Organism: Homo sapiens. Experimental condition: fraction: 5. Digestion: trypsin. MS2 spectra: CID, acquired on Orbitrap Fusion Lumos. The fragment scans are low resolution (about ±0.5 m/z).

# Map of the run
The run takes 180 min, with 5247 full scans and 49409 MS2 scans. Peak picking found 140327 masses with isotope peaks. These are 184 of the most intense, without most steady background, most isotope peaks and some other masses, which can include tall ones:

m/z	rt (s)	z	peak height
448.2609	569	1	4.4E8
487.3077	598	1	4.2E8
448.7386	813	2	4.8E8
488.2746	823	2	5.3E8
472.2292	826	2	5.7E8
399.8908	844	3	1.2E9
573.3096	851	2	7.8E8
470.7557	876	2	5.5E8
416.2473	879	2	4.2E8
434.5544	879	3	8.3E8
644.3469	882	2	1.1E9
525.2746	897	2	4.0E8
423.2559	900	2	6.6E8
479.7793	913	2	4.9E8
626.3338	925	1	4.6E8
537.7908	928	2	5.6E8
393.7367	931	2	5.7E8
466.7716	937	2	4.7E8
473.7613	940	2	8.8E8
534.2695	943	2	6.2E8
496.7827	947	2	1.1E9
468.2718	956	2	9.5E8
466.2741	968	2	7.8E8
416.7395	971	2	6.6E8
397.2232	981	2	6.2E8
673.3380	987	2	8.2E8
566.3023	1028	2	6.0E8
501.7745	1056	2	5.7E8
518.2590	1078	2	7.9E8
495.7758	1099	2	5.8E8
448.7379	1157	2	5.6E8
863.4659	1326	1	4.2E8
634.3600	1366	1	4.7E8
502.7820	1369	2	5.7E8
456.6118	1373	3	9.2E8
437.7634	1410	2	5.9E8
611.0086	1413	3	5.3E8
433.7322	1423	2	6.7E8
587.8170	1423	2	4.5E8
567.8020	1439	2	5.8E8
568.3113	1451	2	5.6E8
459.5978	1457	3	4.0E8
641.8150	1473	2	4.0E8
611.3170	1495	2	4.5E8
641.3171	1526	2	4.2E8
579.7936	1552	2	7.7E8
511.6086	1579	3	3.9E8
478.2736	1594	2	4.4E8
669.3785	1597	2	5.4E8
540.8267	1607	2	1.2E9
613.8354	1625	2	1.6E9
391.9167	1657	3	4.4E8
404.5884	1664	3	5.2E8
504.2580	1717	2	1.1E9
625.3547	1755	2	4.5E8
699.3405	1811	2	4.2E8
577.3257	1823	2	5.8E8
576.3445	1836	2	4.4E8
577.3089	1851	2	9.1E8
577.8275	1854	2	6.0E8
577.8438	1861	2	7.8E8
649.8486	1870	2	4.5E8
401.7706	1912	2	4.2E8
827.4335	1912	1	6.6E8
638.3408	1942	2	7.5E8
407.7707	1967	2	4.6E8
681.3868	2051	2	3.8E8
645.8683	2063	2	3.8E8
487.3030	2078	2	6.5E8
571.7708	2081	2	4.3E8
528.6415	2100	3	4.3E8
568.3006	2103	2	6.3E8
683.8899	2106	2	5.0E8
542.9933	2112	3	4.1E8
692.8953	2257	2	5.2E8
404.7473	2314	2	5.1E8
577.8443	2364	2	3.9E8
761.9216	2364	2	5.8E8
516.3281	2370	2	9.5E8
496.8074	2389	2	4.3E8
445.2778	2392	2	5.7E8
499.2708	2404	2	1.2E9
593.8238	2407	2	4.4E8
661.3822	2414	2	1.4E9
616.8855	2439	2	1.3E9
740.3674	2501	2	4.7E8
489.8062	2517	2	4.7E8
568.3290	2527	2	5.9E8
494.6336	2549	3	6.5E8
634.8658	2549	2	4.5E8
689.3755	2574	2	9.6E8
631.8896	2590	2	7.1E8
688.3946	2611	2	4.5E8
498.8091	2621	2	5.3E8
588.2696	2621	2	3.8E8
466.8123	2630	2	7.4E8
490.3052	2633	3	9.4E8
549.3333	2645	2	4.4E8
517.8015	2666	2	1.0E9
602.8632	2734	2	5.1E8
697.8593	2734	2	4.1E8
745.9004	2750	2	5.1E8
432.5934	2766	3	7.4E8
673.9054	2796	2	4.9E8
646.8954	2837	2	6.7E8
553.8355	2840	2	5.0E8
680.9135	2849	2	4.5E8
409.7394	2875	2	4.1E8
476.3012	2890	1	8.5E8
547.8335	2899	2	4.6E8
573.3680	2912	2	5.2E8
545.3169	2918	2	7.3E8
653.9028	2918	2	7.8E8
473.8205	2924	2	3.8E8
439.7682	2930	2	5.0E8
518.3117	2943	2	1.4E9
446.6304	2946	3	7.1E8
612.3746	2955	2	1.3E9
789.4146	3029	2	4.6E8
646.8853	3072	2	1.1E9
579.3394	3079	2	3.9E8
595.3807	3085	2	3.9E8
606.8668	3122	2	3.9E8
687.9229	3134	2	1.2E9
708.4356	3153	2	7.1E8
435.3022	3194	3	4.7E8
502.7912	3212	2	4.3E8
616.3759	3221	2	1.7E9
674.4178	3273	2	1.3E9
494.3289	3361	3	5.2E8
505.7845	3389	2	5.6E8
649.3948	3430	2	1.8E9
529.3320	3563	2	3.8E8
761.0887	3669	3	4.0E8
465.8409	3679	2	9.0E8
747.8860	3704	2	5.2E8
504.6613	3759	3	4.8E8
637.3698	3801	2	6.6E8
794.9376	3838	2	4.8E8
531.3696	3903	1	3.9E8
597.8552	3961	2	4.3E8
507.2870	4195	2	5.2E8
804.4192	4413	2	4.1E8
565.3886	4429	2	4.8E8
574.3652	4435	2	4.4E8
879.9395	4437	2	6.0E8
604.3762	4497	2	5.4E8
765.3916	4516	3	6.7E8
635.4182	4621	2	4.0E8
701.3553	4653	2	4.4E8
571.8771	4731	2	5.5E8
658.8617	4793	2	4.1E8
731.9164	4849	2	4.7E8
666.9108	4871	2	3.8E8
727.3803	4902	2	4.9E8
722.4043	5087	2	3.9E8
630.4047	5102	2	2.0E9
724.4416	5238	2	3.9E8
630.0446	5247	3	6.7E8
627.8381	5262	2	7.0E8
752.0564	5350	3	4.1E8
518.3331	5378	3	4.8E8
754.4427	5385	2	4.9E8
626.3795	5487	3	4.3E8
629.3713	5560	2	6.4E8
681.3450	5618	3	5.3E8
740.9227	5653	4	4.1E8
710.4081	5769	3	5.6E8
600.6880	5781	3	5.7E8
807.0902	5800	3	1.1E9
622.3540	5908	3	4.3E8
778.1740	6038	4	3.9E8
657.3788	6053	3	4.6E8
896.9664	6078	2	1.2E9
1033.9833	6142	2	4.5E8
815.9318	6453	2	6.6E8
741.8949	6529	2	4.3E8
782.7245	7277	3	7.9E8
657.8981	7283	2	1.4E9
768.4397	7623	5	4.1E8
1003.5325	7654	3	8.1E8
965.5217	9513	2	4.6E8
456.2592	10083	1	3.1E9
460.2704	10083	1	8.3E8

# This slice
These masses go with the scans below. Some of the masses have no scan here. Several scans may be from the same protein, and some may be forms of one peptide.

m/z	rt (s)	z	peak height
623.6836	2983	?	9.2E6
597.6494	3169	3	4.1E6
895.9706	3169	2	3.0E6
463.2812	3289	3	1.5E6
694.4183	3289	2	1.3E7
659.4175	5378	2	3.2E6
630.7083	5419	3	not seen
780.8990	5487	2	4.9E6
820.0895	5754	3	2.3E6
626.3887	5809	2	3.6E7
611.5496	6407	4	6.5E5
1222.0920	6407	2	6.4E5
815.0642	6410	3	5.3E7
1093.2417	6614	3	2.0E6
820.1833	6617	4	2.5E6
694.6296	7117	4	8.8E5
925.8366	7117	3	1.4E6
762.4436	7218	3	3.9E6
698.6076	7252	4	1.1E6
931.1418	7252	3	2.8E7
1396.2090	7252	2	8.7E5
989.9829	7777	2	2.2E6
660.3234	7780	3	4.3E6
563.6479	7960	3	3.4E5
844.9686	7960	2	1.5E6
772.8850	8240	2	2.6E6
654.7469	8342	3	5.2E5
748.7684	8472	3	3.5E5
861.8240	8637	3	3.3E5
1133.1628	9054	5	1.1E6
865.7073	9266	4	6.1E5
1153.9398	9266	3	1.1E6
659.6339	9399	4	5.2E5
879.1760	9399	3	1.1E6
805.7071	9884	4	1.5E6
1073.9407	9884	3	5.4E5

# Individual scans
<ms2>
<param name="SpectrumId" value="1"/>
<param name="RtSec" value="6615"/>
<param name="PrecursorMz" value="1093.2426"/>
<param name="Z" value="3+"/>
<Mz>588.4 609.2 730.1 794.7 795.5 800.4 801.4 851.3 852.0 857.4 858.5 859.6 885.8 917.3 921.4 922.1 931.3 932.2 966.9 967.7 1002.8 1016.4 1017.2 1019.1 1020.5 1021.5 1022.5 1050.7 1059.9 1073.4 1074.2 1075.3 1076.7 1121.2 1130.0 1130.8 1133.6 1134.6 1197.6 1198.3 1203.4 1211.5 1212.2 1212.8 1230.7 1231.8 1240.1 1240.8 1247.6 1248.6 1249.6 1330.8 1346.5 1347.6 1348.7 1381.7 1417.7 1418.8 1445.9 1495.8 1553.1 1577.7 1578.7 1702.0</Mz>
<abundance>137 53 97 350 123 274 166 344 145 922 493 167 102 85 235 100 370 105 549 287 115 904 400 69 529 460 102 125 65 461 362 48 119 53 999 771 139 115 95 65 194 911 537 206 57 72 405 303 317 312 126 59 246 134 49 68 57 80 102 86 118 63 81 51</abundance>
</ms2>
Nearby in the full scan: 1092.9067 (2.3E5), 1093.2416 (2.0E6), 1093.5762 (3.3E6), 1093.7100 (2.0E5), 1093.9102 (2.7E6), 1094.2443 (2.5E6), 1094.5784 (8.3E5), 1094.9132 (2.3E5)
Best match: (+229.16)-EK(+229.16)ITAQSIEELC(+57.02)AVNLYGPDAQVDR
Posterior probability: 99%
Peak annotations:
588.4: y5
800.4: y7
857.4: y8
1020.5: y9
1133.6: y10
1247.6: y11
1417.7: y13
1577.7: y14
609.2: b7++
730.1: b9++
794.7: b10++
851.3: b11++
931.3: b12++
966.9: b13++
1016.4: b14++
1073.4: b15++
1130.0: b16++
1211.5: b17++
1240.1: b18++
801.4: y7 isotope
858.5: y8 isotope
1134.6: y10 isotope
1248.6: y11 isotope

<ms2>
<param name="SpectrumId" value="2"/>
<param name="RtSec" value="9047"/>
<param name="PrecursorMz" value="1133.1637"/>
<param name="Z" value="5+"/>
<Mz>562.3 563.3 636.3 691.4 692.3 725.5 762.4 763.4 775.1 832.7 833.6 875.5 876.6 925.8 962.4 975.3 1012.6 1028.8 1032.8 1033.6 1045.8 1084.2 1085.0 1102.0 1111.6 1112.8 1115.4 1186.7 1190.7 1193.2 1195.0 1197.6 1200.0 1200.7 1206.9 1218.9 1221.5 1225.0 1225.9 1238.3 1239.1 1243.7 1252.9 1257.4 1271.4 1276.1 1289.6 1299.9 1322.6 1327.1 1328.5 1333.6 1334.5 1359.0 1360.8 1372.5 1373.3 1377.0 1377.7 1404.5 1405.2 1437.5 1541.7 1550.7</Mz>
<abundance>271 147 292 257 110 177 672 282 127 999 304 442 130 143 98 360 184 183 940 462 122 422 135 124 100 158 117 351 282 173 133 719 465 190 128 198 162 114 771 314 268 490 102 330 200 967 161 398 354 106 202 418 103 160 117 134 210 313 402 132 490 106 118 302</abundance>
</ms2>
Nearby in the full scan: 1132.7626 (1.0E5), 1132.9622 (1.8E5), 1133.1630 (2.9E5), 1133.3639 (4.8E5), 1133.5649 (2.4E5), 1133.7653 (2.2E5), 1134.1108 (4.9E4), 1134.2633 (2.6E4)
Best match: (+229.16)-QYDEALNK(+229.16)QDWVDGEPTEAEK(+229.16)DFWELASLDC(+57.02)YNHLAEWK(+229.16) isolated at M+2
Posterior probability: 95%
Peak annotations:
562.3: y2
691.4: y3
762.4: y4
875.5: y5
1012.6: y6
1289.6: y8
725.5: y9++
1028.8: y21+++
1200.0: y26+++
636.3: b3
775.1: b9++
832.7: b10++
925.8: b11++
1032.8: b13++
1045.8: b21+++
1084.2: b22+++
1328.5: b28+++
1404.5: b30+++
975.3: b12++ or y14++
1238.3: y27+++ or b25+++
692.3: y3 isotope
763.4: y4 isotope
876.6: y5 isotope

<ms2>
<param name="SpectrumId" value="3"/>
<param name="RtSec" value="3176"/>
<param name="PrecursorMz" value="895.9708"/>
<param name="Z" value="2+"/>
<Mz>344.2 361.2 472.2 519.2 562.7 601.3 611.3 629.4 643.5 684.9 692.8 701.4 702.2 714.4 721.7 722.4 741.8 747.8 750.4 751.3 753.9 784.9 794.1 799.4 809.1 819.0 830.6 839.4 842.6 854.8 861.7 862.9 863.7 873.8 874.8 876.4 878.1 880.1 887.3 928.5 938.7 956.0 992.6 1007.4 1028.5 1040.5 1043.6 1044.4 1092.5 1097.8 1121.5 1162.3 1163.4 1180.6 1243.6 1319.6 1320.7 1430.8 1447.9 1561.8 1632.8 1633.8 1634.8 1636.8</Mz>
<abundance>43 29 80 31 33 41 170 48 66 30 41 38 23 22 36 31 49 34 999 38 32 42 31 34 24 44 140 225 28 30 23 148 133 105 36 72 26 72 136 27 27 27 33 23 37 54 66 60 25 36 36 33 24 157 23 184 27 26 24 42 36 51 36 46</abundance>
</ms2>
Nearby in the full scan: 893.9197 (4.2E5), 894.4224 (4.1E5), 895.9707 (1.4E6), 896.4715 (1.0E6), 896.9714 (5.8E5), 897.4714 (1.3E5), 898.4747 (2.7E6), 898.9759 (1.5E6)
Best match: (+229.16)-NQPTEEK(+229.16)VDC(+57.02)I
Posterior probability: 99%
Peak annotations:
992.6: y6
1121.5: y7
1319.6: y9
1447.9: y10
344.2: b1
472.2: b2
799.4: b5
928.5: b6
750.4: b9++
830.6: b10++
1430.8: y10-NH3
887.3: p-H2O++
1320.7: y9 isotope

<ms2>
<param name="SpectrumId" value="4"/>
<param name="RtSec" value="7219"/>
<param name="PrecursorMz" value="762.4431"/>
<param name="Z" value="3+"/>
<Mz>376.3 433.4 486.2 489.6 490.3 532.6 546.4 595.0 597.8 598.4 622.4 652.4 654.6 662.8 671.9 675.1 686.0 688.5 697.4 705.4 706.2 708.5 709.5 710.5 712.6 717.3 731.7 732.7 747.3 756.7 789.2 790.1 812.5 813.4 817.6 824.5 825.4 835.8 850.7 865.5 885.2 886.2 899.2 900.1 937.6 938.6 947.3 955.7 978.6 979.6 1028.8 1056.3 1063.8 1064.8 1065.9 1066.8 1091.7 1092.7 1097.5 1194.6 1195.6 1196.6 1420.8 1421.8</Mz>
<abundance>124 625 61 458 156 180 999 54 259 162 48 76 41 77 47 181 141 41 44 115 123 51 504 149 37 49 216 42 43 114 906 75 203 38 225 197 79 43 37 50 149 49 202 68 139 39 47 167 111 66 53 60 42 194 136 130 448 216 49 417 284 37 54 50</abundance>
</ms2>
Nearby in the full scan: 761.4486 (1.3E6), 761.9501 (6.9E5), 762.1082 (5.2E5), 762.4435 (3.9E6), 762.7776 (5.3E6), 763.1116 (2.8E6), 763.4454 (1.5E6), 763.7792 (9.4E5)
Best match: (+229.16)-YK(+229.16)DILPC(+57.02)LDGYLK(+229.16)
Posterior probability: 99%
Peak annotations:
376.3: y1
652.4: y3
709.5: y4
824.5: y5
937.6: y6
1097.5: y7
1194.6: y8
597.8: y8++
654.6: y9++
1420.8: y10
865.5: b3
433.4: b3++
978.6: b4
1091.7: b5
546.4: b5++
595.0: b6++
675.1: b7++
731.7: b8++
789.2: b9++
817.6: b10++
899.2: b11++
955.7: b12++
489.6: b4++ or y2
756.7: p-H2O+++
710.5: y4 isotope
825.4: y5 isotope
938.6: y6 isotope
979.6: b4 isotope
1092.7: b5 isotope
1195.6: y8 isotope
1421.8: y10 isotope

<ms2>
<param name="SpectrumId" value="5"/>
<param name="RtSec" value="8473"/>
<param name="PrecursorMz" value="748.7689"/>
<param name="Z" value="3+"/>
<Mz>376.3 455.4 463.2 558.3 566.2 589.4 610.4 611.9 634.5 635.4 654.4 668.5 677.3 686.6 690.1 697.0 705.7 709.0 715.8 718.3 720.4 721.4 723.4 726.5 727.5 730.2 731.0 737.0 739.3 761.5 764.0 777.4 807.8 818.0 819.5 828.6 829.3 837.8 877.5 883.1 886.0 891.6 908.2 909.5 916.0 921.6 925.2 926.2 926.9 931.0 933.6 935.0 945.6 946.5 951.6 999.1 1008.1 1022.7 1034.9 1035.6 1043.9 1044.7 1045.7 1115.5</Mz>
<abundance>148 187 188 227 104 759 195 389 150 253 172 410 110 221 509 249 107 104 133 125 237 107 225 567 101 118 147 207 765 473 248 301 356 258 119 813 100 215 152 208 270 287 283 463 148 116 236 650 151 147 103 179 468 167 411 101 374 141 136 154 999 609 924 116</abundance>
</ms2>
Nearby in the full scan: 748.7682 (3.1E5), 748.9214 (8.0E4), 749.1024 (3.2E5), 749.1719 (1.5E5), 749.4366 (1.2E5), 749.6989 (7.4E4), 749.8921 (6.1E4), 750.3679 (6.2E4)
Best match: (+229.16)-LMDEFK(+229.16)IGELFSK(+229.16)
Posterior probability: 99%
Peak annotations:
376.3: y1
463.2: y2
610.4: y3
723.4: y4
909.5: y6
455.4: y6++
1022.7: y7
764.0: y9++
828.6: y10++
886.0: y11++
951.6: y12++
589.4: b3
718.3: b4
611.9: b6++
668.5: b7++
697.0: b8++
761.5: b9++
818.0: b10++
891.6: b11++
935.0: b12++
926.2: b12-H2O++

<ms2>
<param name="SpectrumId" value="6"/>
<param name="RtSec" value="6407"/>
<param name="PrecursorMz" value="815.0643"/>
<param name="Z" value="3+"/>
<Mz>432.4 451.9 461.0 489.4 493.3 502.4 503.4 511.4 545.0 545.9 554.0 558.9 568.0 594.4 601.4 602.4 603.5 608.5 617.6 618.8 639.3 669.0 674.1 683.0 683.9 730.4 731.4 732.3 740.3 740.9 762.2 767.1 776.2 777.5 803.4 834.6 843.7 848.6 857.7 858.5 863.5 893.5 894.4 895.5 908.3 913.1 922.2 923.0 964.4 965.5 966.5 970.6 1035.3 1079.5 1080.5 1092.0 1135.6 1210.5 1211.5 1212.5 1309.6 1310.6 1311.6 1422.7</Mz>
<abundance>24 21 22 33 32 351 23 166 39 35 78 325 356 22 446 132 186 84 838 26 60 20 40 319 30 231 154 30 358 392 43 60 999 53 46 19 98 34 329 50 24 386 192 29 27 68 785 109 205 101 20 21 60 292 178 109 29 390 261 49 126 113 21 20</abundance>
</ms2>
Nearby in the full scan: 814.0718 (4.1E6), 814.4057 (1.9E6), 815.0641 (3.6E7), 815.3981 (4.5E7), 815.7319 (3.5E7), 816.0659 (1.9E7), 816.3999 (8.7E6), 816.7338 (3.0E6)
Best match: (+229.16)-FFDHSGTLVMDAYEPEISR
Posterior probability: 99%
Peak annotations:
601.4: y5
730.4: y6
893.5: y7
964.4: y8
1079.5: y9
1210.5: y10
1309.6: y11
1422.7: y12
639.3: b3
863.5: b5
432.4: b5++
461.0: b6++
511.4: b7++
568.0: b8++
617.6: b9++
683.0: b10++
740.3: b11++
776.2: b12++
857.7: b13++
922.2: b14++
970.6: b15++
1092.0: b17++
608.5: b9-H2O++
913.1: b14-H2O++
602.4: y5 isotope
894.4: y7 isotope
965.5: y8 isotope
1080.5: y9 isotope
1211.5: y10 isotope
1310.6: y11 isotope

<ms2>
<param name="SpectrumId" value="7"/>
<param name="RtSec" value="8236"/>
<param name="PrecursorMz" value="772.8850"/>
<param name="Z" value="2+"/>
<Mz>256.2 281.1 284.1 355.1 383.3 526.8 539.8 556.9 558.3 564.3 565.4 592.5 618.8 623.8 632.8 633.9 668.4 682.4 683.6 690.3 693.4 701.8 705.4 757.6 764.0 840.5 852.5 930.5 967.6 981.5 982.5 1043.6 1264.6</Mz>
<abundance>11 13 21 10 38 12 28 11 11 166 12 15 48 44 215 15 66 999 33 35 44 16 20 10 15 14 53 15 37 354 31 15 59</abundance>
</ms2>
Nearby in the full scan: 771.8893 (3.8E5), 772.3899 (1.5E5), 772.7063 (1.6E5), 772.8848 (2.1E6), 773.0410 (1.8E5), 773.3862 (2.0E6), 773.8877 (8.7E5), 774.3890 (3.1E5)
Best match: (+229.16)-QAEFFEPWVY
Posterior probability: 99%
Peak annotations:
564.3: y4
693.4: y5
558.3: b3
705.4: b4
852.5: b5
981.5: b6
1264.6: b8
632.8: b8++
565.4: y4 isotope
982.5: b6 isotope

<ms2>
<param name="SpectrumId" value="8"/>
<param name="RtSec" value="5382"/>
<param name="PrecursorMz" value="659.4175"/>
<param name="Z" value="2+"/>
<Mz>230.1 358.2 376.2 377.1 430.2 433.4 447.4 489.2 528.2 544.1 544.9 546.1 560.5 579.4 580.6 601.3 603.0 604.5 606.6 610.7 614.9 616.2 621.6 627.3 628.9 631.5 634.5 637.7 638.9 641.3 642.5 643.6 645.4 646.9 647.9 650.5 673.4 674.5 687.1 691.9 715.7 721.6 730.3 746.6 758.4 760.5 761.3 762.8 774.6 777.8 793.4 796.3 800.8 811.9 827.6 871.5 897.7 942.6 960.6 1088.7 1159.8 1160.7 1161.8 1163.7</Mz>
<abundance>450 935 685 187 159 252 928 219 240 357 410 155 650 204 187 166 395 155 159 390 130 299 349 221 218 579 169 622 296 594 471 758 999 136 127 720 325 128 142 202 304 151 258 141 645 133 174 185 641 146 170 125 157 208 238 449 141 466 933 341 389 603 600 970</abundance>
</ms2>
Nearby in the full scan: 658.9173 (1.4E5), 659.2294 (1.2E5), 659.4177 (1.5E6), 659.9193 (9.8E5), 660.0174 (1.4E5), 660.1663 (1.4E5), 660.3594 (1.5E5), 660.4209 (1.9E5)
Best match: (+229.16)-QWTLIAK(+229.16)
Posterior probability: 99%
Peak annotations:
376.2: y1
447.4: y2
560.5: y3
673.4: y4
774.6: y5
960.6: y6
358.2: b1
645.4: b3
758.4: b4
871.5: b5
942.6: b6
627.3: b3-H2O
650.5: p-H2O++
377.1: y1 isotope
674.5: y4 isotope

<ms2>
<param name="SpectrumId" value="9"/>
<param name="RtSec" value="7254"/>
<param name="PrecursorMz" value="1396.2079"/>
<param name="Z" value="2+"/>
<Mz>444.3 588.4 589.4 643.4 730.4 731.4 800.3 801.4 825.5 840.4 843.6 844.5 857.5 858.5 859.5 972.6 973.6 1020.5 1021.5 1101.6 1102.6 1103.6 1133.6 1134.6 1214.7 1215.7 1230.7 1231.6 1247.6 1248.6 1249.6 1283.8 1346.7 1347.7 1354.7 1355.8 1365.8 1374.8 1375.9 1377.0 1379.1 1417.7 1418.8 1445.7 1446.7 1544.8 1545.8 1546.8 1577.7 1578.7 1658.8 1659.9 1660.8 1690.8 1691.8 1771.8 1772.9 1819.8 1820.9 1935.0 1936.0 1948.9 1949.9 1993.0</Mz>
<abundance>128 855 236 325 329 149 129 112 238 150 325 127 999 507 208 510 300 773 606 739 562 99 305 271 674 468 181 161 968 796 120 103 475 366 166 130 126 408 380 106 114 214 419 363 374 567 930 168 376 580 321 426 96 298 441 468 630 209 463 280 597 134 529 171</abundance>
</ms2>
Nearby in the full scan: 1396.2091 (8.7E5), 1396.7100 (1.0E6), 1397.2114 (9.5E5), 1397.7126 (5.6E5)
Compared with scan 1, the neutral mass is about 486.30 Da lighter. The peaks in common include that scan's y5, y7, y8, y9, y10, y11, y13 and y14.
Best match: (+229.16)-ITAQSIEELC(+57.02)AVNLYGPDAQVDR
Posterior probability: 99%
Peak annotations:
588.4: y5
800.3: y7
857.5: y8
1020.5: y9
1133.6: y10
1247.6: y11
1346.7: y12
1417.7: y13
1577.7: y14
1690.8: y15
1819.8: y16
1948.9: y17
444.3: b2
643.4: b4
730.4: b5
843.6: b6
972.6: b7
1101.6: b8
1214.7: b9
1374.8: b10
1445.7: b11
1544.8: b12
1658.8: b13
1771.8: b14
1935.0: b15
840.4: y8-NH3
1230.7: y11-NH3
825.5: b6-H2O
589.4: y5 isotope
731.4: b5 isotope
844.5: b6 isotope
858.5: y8 isotope
973.6: b7 isotope
1021.5: y9 isotope
1102.6: b8 isotope
1134.6: y10 isotope
1215.7: b9 isotope
1231.6: y11-NH3 isotope
1248.6: y11 isotope
1347.7: y12 isotope
1375.9: b10 isotope
1446.7: b11 isotope
1772.9: b14 isotope

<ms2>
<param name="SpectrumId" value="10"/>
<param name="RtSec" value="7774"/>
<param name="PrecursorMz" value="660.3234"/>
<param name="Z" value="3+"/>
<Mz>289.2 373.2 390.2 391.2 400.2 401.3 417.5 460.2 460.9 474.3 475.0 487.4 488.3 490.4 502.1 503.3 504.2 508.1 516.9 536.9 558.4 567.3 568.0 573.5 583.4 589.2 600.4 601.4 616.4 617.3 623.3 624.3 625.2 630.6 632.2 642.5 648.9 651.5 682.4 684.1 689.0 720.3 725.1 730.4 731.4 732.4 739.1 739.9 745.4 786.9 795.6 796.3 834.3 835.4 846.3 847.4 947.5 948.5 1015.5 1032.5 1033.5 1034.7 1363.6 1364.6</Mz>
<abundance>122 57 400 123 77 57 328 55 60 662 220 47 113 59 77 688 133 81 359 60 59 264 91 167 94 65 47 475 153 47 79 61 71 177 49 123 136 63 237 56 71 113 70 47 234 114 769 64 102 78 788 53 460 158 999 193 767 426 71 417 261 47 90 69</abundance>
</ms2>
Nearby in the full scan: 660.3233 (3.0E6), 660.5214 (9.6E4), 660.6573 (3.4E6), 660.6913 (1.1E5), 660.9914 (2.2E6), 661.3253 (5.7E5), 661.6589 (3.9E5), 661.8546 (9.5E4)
Best match: (+229.16)-M(+15.99)DPMNIWDDIITNR
Posterior probability: 75%
Could also be: (+229.16)-MDPM(+15.99)NIWDDIITNR, 25%
The site of the modification is ambiguous.
Peak annotations under the best match:
289.2: y2
390.2: y3
503.3: y4
616.4: y5
731.4: y6
1032.5: y8
516.9: y8++
573.5: y9++
630.6: y10++
589.2: b3
720.3: b4
834.3: b5
947.5: b6
567.3: b7++
1363.6: b9
682.4: b9++
739.1: b10++
795.6: b11++
373.2: y3-NH3
1015.5: y8-NH3
558.4: b7-H2O++
474.3: b2-H2O or b6++
846.3: y7 or b12++
391.2: y3 isotope
504.2: y4 isotope
617.3: y5 isotope
732.4: y6 isotope
835.4: b5 isotope
948.5: b6 isotope
1033.5: y8 isotope
1364.6: b9 isotope

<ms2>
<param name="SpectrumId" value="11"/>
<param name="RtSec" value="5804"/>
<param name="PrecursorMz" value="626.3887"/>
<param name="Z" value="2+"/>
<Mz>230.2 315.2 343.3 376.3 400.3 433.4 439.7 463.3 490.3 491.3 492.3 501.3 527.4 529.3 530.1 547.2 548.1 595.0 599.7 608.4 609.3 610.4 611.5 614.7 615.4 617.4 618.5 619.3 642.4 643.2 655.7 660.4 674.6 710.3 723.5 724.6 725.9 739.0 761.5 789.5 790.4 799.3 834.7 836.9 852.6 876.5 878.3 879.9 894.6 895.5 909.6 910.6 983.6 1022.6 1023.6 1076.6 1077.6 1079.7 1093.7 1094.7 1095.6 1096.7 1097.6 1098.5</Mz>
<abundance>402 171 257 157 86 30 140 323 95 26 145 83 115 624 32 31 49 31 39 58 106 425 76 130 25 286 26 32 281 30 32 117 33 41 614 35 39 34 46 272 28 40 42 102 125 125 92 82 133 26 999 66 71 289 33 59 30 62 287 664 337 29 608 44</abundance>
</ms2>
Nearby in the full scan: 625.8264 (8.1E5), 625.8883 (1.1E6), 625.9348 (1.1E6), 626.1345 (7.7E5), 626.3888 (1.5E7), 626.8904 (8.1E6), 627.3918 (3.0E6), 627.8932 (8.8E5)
Compared with scan 5, the neutral mass is about 992.52 Da lighter. The peaks in common include scan 5's y1, y2, y3, y4 and y6.
Best match: (+229.16)-IGELFSK(+229.16)
Posterior probability: 99%
Peak annotations:
376.3: y1
463.3: y2
610.4: y3
723.5: y4
852.6: y5
909.6: y6
343.3: b1
400.3: b2
529.3: b3
642.4: b4
789.5: b5
876.5: b6
315.2: a1
501.3: a3
761.5: a5
617.4: p-H2O++
530.1: b3 isotope
611.5: y3 isotope
724.6: y4 isotope
790.4: b5 isotope
910.6: y6 isotope

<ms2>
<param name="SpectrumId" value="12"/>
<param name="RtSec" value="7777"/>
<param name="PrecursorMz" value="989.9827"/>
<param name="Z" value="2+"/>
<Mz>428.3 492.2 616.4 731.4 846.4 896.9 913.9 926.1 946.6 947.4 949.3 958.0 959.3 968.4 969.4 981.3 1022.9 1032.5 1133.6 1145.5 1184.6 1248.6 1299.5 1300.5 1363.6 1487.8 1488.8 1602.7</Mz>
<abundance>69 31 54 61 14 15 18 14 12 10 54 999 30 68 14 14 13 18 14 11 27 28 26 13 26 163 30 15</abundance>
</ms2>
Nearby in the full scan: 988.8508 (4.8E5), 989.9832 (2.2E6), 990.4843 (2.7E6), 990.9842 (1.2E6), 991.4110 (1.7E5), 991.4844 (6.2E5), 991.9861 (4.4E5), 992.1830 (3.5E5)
Best match: (+229.16)-M(+15.99)DPMNIWDDIITNR
Posterior probability: 99%
Peak annotations:
616.4: y5
731.4: y6
1487.8: y12
492.2: b2
1248.6: b8
1363.6: b9
1488.8: y12 isotope

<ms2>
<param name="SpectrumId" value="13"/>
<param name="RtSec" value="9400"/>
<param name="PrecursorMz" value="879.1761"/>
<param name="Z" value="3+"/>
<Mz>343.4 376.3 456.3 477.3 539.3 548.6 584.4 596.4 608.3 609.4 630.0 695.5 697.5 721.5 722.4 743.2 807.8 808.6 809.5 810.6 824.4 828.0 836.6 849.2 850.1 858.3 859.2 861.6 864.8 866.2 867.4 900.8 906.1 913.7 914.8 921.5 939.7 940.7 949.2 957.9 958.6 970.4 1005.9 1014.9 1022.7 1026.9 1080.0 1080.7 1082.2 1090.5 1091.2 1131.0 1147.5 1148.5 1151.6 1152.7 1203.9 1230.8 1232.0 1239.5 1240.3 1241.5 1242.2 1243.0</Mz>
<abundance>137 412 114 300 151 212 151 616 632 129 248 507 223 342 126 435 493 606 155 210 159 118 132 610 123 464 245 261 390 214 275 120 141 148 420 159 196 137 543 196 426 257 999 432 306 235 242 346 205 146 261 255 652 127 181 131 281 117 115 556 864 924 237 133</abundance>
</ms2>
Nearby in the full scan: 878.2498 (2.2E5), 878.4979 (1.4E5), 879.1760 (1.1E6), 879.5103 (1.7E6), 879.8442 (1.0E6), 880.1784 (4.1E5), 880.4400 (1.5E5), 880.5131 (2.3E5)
Best match: (+229.16)-LLQIIERYPEETLSLMTK(+229.16)
Posterior probability: 99%
Peak annotations:
376.3: y1
477.3: y2
608.3: y3
721.5: y4
808.6: y5
921.5: y6
1022.7: y7
1151.6: y8
849.2: y12++
913.7: y13++
1026.9: y15++
1090.5: y16++
1147.5: y17++
343.4: b1
456.3: b2
584.4: b3
697.5: b4
810.6: b5
939.7: b6
548.6: b7++
630.0: b8++
743.2: b10++
807.8: b11++
858.3: b12++
914.8: b13++
957.9: b14++
1014.9: b15++
1080.0: b16++
949.2: b14-H2O++
1230.8: a8
609.4: y3 isotope
722.4: y4 isotope
809.5: y5 isotope
940.7: b6 isotope
1152.7: y8 isotope

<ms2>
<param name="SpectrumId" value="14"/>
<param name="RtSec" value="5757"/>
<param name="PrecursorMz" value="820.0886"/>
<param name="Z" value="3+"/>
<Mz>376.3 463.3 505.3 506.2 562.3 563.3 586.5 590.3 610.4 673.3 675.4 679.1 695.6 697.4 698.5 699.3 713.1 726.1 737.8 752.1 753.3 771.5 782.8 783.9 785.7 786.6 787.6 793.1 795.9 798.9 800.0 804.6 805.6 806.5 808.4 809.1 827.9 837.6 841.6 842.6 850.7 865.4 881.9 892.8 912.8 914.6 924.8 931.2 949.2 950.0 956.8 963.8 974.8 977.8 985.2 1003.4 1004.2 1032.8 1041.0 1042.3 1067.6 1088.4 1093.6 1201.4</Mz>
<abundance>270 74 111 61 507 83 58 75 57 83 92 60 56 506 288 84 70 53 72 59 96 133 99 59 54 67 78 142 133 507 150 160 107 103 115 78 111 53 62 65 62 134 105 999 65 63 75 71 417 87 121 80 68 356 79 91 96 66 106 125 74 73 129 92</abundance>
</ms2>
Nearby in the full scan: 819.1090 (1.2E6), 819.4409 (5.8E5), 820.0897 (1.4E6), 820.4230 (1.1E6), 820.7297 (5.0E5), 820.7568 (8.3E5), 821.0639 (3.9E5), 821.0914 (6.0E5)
Best match: (+229.16)-QEPIPSDAAQEMQELGEK(+229.16)
Posterior probability: 90%
Peak annotations:
376.3: y1
505.3: y2
562.3: y3
675.4: y4
804.6: y5
881.9: y14++
697.4: b4
1067.6: b8
827.9: b13++
892.8: b14++
949.2: b15++
977.8: b16++
787.6: y5-NH3
914.6: y6-H2O
1042.3: b17++ or y17-H2O++
563.3: y3 isotope
805.6: y5 isotope

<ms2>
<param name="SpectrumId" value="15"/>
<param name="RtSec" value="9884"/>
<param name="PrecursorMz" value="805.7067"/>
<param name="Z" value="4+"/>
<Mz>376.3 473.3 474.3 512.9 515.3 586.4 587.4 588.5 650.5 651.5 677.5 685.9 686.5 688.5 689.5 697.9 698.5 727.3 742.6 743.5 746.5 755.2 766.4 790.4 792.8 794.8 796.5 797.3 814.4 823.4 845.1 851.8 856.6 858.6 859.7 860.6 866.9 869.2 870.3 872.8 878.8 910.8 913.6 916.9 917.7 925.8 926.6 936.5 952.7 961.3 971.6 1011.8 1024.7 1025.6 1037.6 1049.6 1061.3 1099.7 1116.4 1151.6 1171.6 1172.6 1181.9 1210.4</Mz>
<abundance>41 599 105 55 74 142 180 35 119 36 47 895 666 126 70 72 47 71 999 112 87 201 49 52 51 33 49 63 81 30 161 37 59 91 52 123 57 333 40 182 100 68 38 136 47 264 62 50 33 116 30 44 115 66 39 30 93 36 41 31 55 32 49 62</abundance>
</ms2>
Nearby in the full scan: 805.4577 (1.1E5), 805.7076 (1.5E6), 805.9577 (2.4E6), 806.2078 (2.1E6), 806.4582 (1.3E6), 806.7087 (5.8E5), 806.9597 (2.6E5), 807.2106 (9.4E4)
Best match: (+229.16)-GIDPDSPLFQAILDNPVVQLGLTNPK(+229.16)
Posterior probability: 99%
Peak annotations:
376.3: y1
473.3: y2
587.4: y3
688.5: y4
858.6: y6
971.6: y7
1099.7: y8
755.2: y12++
869.2: y14++
925.8: y15++
961.3: y16++
515.3: b3
727.3: b5
814.4: b6
1024.7: b8
1171.6: b9
586.4: b9++
650.5: b10++
685.9: b11++
742.6: b12++
856.6: b14++
913.6: b15++
1061.3: b18++
474.3: y2 isotope
588.5: y3 isotope
689.5: y4 isotope
859.7: y6 isotope
1025.6: b8 isotope

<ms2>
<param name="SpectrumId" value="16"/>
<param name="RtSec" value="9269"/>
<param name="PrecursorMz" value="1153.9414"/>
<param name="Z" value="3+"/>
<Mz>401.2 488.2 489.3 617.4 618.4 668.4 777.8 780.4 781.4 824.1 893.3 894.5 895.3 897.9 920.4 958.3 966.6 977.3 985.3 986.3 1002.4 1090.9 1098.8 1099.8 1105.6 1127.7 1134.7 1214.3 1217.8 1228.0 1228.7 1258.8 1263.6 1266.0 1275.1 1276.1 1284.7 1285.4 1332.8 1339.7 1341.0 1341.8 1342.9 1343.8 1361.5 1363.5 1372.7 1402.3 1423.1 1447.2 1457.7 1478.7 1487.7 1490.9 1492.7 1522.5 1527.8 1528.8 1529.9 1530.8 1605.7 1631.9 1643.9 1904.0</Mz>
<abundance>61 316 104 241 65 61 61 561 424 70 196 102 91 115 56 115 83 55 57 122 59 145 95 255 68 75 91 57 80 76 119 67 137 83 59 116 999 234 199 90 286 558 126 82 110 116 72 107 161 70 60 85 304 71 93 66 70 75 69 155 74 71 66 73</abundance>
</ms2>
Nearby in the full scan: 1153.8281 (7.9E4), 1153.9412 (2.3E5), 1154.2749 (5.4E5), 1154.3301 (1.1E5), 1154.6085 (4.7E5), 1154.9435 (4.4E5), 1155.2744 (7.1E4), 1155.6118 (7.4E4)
Best match: (+229.16)-VLILDDATSALDANSQLQVEQLLYESPER
Posterior probability: 90%
Peak annotations:
401.2: y3
488.2: y4
617.4: y5
780.4: y6
893.3: y7
1134.7: y9
1263.6: y10
1490.9: y12
668.4: b4
1228.7: b10
1341.8: b11
1527.8: b13
1284.7: b22++
1341.0: b23++
1530.8: b26++
1275.1: b22-H2O++
489.3: y4 isotope
618.4: y5 isotope
894.5: y7 isotope
1342.9: b11 isotope
1528.8: b13 isotope

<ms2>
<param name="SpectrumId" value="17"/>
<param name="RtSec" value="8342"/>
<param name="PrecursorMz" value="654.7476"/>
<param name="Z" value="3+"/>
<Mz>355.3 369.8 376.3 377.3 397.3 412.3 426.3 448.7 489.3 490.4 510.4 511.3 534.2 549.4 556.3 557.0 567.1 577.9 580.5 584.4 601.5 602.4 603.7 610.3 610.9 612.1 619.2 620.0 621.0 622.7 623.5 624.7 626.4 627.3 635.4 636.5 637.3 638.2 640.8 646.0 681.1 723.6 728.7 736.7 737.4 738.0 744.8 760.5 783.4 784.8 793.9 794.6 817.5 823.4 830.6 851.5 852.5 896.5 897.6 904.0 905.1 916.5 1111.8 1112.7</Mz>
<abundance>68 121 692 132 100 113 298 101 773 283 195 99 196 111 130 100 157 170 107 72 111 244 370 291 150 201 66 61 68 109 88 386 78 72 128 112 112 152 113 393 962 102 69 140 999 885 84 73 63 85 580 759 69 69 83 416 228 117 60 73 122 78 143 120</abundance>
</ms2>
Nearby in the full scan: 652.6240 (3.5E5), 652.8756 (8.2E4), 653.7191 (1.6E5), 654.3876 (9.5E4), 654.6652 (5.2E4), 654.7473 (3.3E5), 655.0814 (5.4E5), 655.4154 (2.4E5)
Best match: (+229.16)-C(+47.98)K(+229.16)IPALDLLIK(+229.16)
Posterior probability: 90%
Peak annotations:
376.3: y1
489.3: y2
602.4: y3
830.6: y5
1111.8: y8
556.3: y8++
369.8: b2++
851.5: b3
426.3: b3++
510.4: b5++
567.1: b6++
624.7: b7++
681.1: b8++
737.4: b9++
793.9: b10++
584.4: y3-H2O
823.4: a3
377.3: y1 isotope
490.4: y2 isotope
852.5: b3 isotope
1112.7: y8 isotope

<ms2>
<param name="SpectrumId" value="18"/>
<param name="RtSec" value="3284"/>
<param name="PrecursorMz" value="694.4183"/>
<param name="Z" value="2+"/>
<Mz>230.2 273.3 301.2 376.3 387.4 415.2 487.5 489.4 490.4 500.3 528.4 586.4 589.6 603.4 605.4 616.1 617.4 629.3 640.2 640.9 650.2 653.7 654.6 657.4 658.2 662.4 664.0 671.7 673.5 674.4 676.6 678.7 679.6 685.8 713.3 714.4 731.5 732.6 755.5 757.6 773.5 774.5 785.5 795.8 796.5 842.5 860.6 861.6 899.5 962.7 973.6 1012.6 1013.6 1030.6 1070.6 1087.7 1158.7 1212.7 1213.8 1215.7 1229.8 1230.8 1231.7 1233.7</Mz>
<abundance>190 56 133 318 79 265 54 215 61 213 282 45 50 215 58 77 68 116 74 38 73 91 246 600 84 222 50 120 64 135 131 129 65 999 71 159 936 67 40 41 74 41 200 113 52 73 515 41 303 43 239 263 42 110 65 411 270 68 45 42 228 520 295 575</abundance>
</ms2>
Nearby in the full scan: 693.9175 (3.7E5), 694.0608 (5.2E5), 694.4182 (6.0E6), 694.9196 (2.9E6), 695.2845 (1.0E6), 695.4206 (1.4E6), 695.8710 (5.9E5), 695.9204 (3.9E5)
Best match: (+229.16)-ANLEGANLK(+229.16)
Posterior probability: 99%
Peak annotations:
376.3: y1
489.4: y2
603.4: y3
674.4: y4
731.5: y5
860.6: y6
973.6: y7
487.5: y7++
1087.7: y8
301.2: b1
415.2: b2
528.4: b3
657.4: b4
714.4: b5
785.5: b6
899.5: b7
1012.6: b8
586.4: y3-NH3
842.5: y6-H2O
1070.6: y8-NH3
273.3: a1
387.4: a2
500.3: a3
685.8: p-H2O++
490.4: y2 isotope
658.2: b4 isotope
732.6: y5 isotope
861.6: y6 isotope
1013.6: b8 isotope

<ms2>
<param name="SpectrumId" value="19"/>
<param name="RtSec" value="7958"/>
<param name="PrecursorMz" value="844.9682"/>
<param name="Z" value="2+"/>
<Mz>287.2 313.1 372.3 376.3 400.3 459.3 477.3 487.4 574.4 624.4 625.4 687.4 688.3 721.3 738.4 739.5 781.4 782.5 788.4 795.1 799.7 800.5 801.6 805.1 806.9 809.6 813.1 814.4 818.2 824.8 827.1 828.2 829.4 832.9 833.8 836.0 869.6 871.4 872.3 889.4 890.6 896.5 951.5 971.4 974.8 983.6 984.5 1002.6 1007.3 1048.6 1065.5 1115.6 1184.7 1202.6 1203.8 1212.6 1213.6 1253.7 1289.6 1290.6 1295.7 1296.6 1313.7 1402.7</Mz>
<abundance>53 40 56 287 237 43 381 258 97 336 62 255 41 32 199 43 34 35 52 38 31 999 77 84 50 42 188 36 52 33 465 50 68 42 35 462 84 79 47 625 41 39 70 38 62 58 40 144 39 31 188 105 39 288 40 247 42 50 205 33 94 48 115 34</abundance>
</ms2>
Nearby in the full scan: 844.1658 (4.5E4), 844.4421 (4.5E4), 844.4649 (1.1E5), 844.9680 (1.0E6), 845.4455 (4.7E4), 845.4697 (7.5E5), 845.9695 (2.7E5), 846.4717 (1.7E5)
Best match: (+229.16)-GLSSLLC(+47.98)NFTK(+229.16)
Posterior probability: 90%
Peak annotations:
376.3: y1
477.3: y2
624.4: y3
738.4: y4
889.4: y5
1002.6: y6
1115.6: y7
1202.6: y8
1289.6: y9
1402.7: y10
287.2: b1
400.3: b2
487.4: b3
574.4: b4
687.4: b5
800.5: b6
951.5: b7
1065.5: b8
1212.6: b9
1313.7: b10
871.4: y5-H2O
782.5: b6-H2O
1048.6: b8-NH3
1295.7: b10-H2O
372.3: a2
836.0: p-H2O++
625.4: y3 isotope
688.3: b5 isotope
739.5: y4 isotope
801.6: b6 isotope
890.6: y5 isotope
1203.8: y8 isotope
1213.6: b9 isotope
1290.6: y9 isotope

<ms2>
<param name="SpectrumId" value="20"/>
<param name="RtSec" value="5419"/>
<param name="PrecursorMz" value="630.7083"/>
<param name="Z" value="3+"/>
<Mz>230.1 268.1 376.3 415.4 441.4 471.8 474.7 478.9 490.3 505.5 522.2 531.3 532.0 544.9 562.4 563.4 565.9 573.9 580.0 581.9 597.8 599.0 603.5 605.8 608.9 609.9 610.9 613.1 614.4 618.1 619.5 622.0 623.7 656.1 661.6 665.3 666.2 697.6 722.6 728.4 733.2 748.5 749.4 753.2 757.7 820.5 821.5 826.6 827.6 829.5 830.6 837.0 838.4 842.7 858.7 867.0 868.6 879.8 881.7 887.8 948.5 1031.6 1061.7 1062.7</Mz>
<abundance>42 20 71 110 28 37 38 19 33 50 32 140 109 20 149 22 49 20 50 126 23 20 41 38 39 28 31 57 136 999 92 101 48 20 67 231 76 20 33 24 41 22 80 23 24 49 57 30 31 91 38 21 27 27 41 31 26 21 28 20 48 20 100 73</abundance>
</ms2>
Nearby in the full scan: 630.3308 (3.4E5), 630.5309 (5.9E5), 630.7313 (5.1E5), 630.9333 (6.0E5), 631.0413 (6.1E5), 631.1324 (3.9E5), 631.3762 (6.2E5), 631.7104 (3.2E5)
Best match: (+229.16)-LAGPPGPELPVAGEK(+229.16)
Posterior probability: 99%
Peak annotations:
376.3: y1
562.4: y3
829.5: y6
415.4: y6++
722.6: b6
948.5: b8
474.7: b8++
1061.7: b9
531.3: b9++
580.0: b10++
665.3: b12++ or b5
749.4: b14-H2O++ or b14-NH3++
563.4: y3 isotope
830.6: y6 isotope
1062.7: b9 isotope

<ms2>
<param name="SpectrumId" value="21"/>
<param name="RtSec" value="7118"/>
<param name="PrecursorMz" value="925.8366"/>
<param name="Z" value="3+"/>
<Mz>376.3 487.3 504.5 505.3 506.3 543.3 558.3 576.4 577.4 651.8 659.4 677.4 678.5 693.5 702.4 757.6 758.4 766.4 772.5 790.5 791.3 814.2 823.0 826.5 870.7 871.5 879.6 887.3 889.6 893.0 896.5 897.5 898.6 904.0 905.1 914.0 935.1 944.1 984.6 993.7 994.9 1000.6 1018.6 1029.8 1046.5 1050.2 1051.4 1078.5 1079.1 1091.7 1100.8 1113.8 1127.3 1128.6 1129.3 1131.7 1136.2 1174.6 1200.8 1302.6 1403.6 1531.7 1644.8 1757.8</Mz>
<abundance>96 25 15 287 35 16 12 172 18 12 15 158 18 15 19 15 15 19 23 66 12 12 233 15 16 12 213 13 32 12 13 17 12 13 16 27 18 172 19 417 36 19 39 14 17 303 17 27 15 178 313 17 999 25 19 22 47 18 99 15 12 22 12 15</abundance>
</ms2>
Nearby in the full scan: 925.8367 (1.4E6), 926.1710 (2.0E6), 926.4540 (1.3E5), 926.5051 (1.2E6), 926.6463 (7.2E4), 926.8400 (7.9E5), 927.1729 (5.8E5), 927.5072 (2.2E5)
Best match: (+229.16)-ALESQC(+57.02)QQQTQLIEVLTAEK(+229.16)
Posterior probability: 99%
Peak annotations:
376.3: y1
505.3: y2
576.4: y3
677.4: y4
790.5: y5
889.6: y6
1018.6: y7
1131.7: y8
1403.6: b10
1531.7: b11
1644.8: b12
823.0: b12++
879.6: b13++
944.1: b14++
993.7: b15++
1050.2: b16++
1100.8: b17++
1136.2: b18++
1200.8: b19++
487.3: y2-H2O
772.5: y5-H2O
1091.7: b17-H2O++
1127.3: b18-H2O++
506.3: y2 isotope
577.4: y3 isotope
678.5: y4 isotope
791.3: y5 isotope

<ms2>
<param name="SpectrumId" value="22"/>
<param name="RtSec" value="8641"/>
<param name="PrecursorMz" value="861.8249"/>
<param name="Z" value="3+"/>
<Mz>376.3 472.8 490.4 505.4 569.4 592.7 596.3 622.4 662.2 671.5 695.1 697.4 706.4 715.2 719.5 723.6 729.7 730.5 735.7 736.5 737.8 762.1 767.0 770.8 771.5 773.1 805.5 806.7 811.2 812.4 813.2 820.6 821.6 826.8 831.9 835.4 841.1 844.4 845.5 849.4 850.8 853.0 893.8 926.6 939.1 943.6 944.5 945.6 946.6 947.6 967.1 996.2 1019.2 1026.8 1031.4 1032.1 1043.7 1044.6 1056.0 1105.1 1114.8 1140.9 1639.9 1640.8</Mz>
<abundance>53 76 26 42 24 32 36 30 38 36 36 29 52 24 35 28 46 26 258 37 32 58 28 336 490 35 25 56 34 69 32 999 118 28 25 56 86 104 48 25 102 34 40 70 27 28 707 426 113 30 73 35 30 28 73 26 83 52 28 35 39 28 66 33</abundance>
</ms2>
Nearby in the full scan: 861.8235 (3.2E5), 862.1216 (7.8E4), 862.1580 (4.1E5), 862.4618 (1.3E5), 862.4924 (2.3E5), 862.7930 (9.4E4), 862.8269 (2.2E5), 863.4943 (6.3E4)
Best match: (+229.16)-FLPWATPGLEGAAVPQTLEK(+229.16)
Posterior probability: 99%
Peak annotations:
376.3: y1
505.4: y2
719.5: y4
944.5: y6
472.8: y6++
1043.7: y7
1114.8: y8
771.5: y13++
490.4: b2
844.4: b5
671.5: b10++
735.7: b12++
770.8: b13++
1639.9: b14
820.6: b14++
926.6: y6-H2O
569.4: b3-H2O
845.5: b5 isotope
1044.6: y7 isotope
1640.8: b14 isotope

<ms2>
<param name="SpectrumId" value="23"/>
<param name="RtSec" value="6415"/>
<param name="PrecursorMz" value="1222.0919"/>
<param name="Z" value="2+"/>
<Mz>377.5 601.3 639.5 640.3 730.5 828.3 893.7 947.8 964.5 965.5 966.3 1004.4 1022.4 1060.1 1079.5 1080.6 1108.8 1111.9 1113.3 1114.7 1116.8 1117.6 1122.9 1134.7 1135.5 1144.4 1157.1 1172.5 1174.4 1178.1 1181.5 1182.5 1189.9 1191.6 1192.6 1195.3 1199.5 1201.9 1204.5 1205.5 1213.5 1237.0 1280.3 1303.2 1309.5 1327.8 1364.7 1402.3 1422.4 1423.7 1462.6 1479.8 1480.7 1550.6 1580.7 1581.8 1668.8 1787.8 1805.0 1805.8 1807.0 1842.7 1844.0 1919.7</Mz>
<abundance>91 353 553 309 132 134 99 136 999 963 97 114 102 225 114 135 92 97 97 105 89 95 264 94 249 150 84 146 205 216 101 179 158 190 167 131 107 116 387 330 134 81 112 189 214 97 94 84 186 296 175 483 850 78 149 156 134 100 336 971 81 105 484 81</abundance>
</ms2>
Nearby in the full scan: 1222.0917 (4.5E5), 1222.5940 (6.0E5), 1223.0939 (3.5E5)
Same neutral mass as scan 6, at another charge and at about the same time. Shared peaks include that scan's b3, y5, y6, y7, y8, y9 and y11.
Best match: (+229.16)-FFDHSGTLVMDAYEPEISR
Posterior probability: 99%
Peak annotations:
601.3: y5
730.5: y6
893.7: y7
964.5: y8
1079.5: y9
1309.5: y11
1580.7: y14
1805.0: y16
1919.7: y17
377.5: b1
639.5: b3
1134.7: b8
1364.7: b10
1479.8: b11
1550.6: b12
1842.7: b14
1787.8: y16-NH3
1581.8: y14 isotope

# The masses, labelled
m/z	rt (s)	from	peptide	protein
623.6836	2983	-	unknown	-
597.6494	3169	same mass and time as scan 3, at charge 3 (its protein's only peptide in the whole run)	(+229.16)-NQPTEEK(+229.16)VDC(+57.02)I	AGA (rests on one peptide)
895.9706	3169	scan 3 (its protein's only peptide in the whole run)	(+229.16)-NQPTEEK(+229.16)VDC(+57.02)I	AGA (rests on one peptide)
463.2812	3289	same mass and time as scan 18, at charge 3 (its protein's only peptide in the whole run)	(+229.16)-ANLEGANLK(+229.16)	KCTD9 (rests on one peptide)
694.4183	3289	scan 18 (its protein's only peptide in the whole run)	(+229.16)-ANLEGANLK(+229.16)	KCTD9 (rests on one peptide)
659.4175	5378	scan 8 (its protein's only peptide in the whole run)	(+229.16)-QWTLIAK(+229.16)	MYBL2 (rests on one peptide)
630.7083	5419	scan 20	(+229.16)-LAGPPGPELPVAGEK(+229.16)	FYCO1
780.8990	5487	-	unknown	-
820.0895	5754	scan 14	(+229.16)-QEPIPSDAAQEMQELGEK(+229.16)	FYCO1
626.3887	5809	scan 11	(+229.16)-IGELFSK(+229.16)	PRKDC
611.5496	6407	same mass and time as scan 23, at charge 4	(+229.16)-FFDHSGTLVMDAYEPEISR	SPCS2
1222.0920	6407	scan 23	(+229.16)-FFDHSGTLVMDAYEPEISR	SPCS2
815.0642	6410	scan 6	(+229.16)-FFDHSGTLVMDAYEPEISR	SPCS2
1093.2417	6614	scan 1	(+229.16)-EK(+229.16)ITAQSIEELC(+57.02)AVNLYGPDAQVDR	PRKDC
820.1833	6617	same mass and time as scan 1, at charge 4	(+229.16)-EK(+229.16)ITAQSIEELC(+57.02)AVNLYGPDAQVDR	PRKDC
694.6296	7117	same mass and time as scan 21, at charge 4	(+229.16)-ALESQC(+57.02)QQQTQLIEVLTAEK(+229.16)	FYCO1
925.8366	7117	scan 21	(+229.16)-ALESQC(+57.02)QQQTQLIEVLTAEK(+229.16)	FYCO1
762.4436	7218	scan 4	(+229.16)-YK(+229.16)DILPC(+57.02)LDGYLK(+229.16)	PRKDC
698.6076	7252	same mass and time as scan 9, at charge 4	(+229.16)-ITAQSIEELC(+57.02)AVNLYGPDAQVDR	PRKDC
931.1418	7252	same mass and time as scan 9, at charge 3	(+229.16)-ITAQSIEELC(+57.02)AVNLYGPDAQVDR	PRKDC
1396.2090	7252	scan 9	(+229.16)-ITAQSIEELC(+57.02)AVNLYGPDAQVDR	PRKDC
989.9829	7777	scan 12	(+229.16)-M(+15.99)DPMNIWDDIITNR	PRKDC
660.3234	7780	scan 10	(+229.16)-M(+15.99)DPMNIWDDIITNR (site uncertain)	PRKDC
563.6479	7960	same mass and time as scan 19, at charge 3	(+229.16)-GLSSLLC(+47.98)NFTK(+229.16)	PRKDC
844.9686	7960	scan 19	(+229.16)-GLSSLLC(+47.98)NFTK(+229.16)	PRKDC
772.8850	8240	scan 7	(+229.16)-QAEFFEPWVY	PRKDC
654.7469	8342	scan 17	(+229.16)-C(+47.98)K(+229.16)IPALDLLIK(+229.16)	PRKDC
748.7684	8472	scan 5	(+229.16)-LMDEFK(+229.16)IGELFSK(+229.16)	PRKDC
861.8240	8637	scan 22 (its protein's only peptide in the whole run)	(+229.16)-FLPWATPGLEGAAVPQTLEK(+229.16)	SPEG (rests on one peptide)
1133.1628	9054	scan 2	(+229.16)-QYDEALNK(+229.16)QDWVDGEPTEAEK(+229.16)DFWELASLDC(+57.02)YNHLAEWK(+229.16) isolated at M+2	PRKDC
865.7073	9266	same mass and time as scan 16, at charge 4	(+229.16)-VLILDDATSALDANSQLQVEQLLYESPER	TAP1 (or a close relative)
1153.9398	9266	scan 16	(+229.16)-VLILDDATSALDANSQLQVEQLLYESPER	TAP1 (or a close relative)
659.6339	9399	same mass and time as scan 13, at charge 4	(+229.16)-LLQIIERYPEETLSLMTK(+229.16)	PRKDC
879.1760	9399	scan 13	(+229.16)-LLQIIERYPEETLSLMTK(+229.16)	PRKDC
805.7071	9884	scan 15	(+229.16)-GIDPDSPLFQAILDNPVVQLGLTNPK(+229.16)	UBAC1
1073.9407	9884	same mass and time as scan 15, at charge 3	(+229.16)-GIDPDSPLFQAILDNPVVQLGLTNPK(+229.16)	UBAC1

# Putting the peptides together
- Scans 1, 2, 4, 5, 7, 9, 10, 11, 12, 13, 17 and 19: 11 peptides of DNA-dependent protein kinase catalytic subunit (PRKDC, P78527). These scans cover residues 123-133, 143-155, 226-236, 638-647, 789-801, 1421-1445, 2971-3009, 3173-3186 and 3468-3485 of its 4128 residues.
- Scans 14, 20 and 21: 3 peptides of FYVE and coiled-coil domain-containing protein 1 (FYCO1, Q9BQS8). These scans cover residues 389-406, 556-570 and 732-751 of its 1478 residues.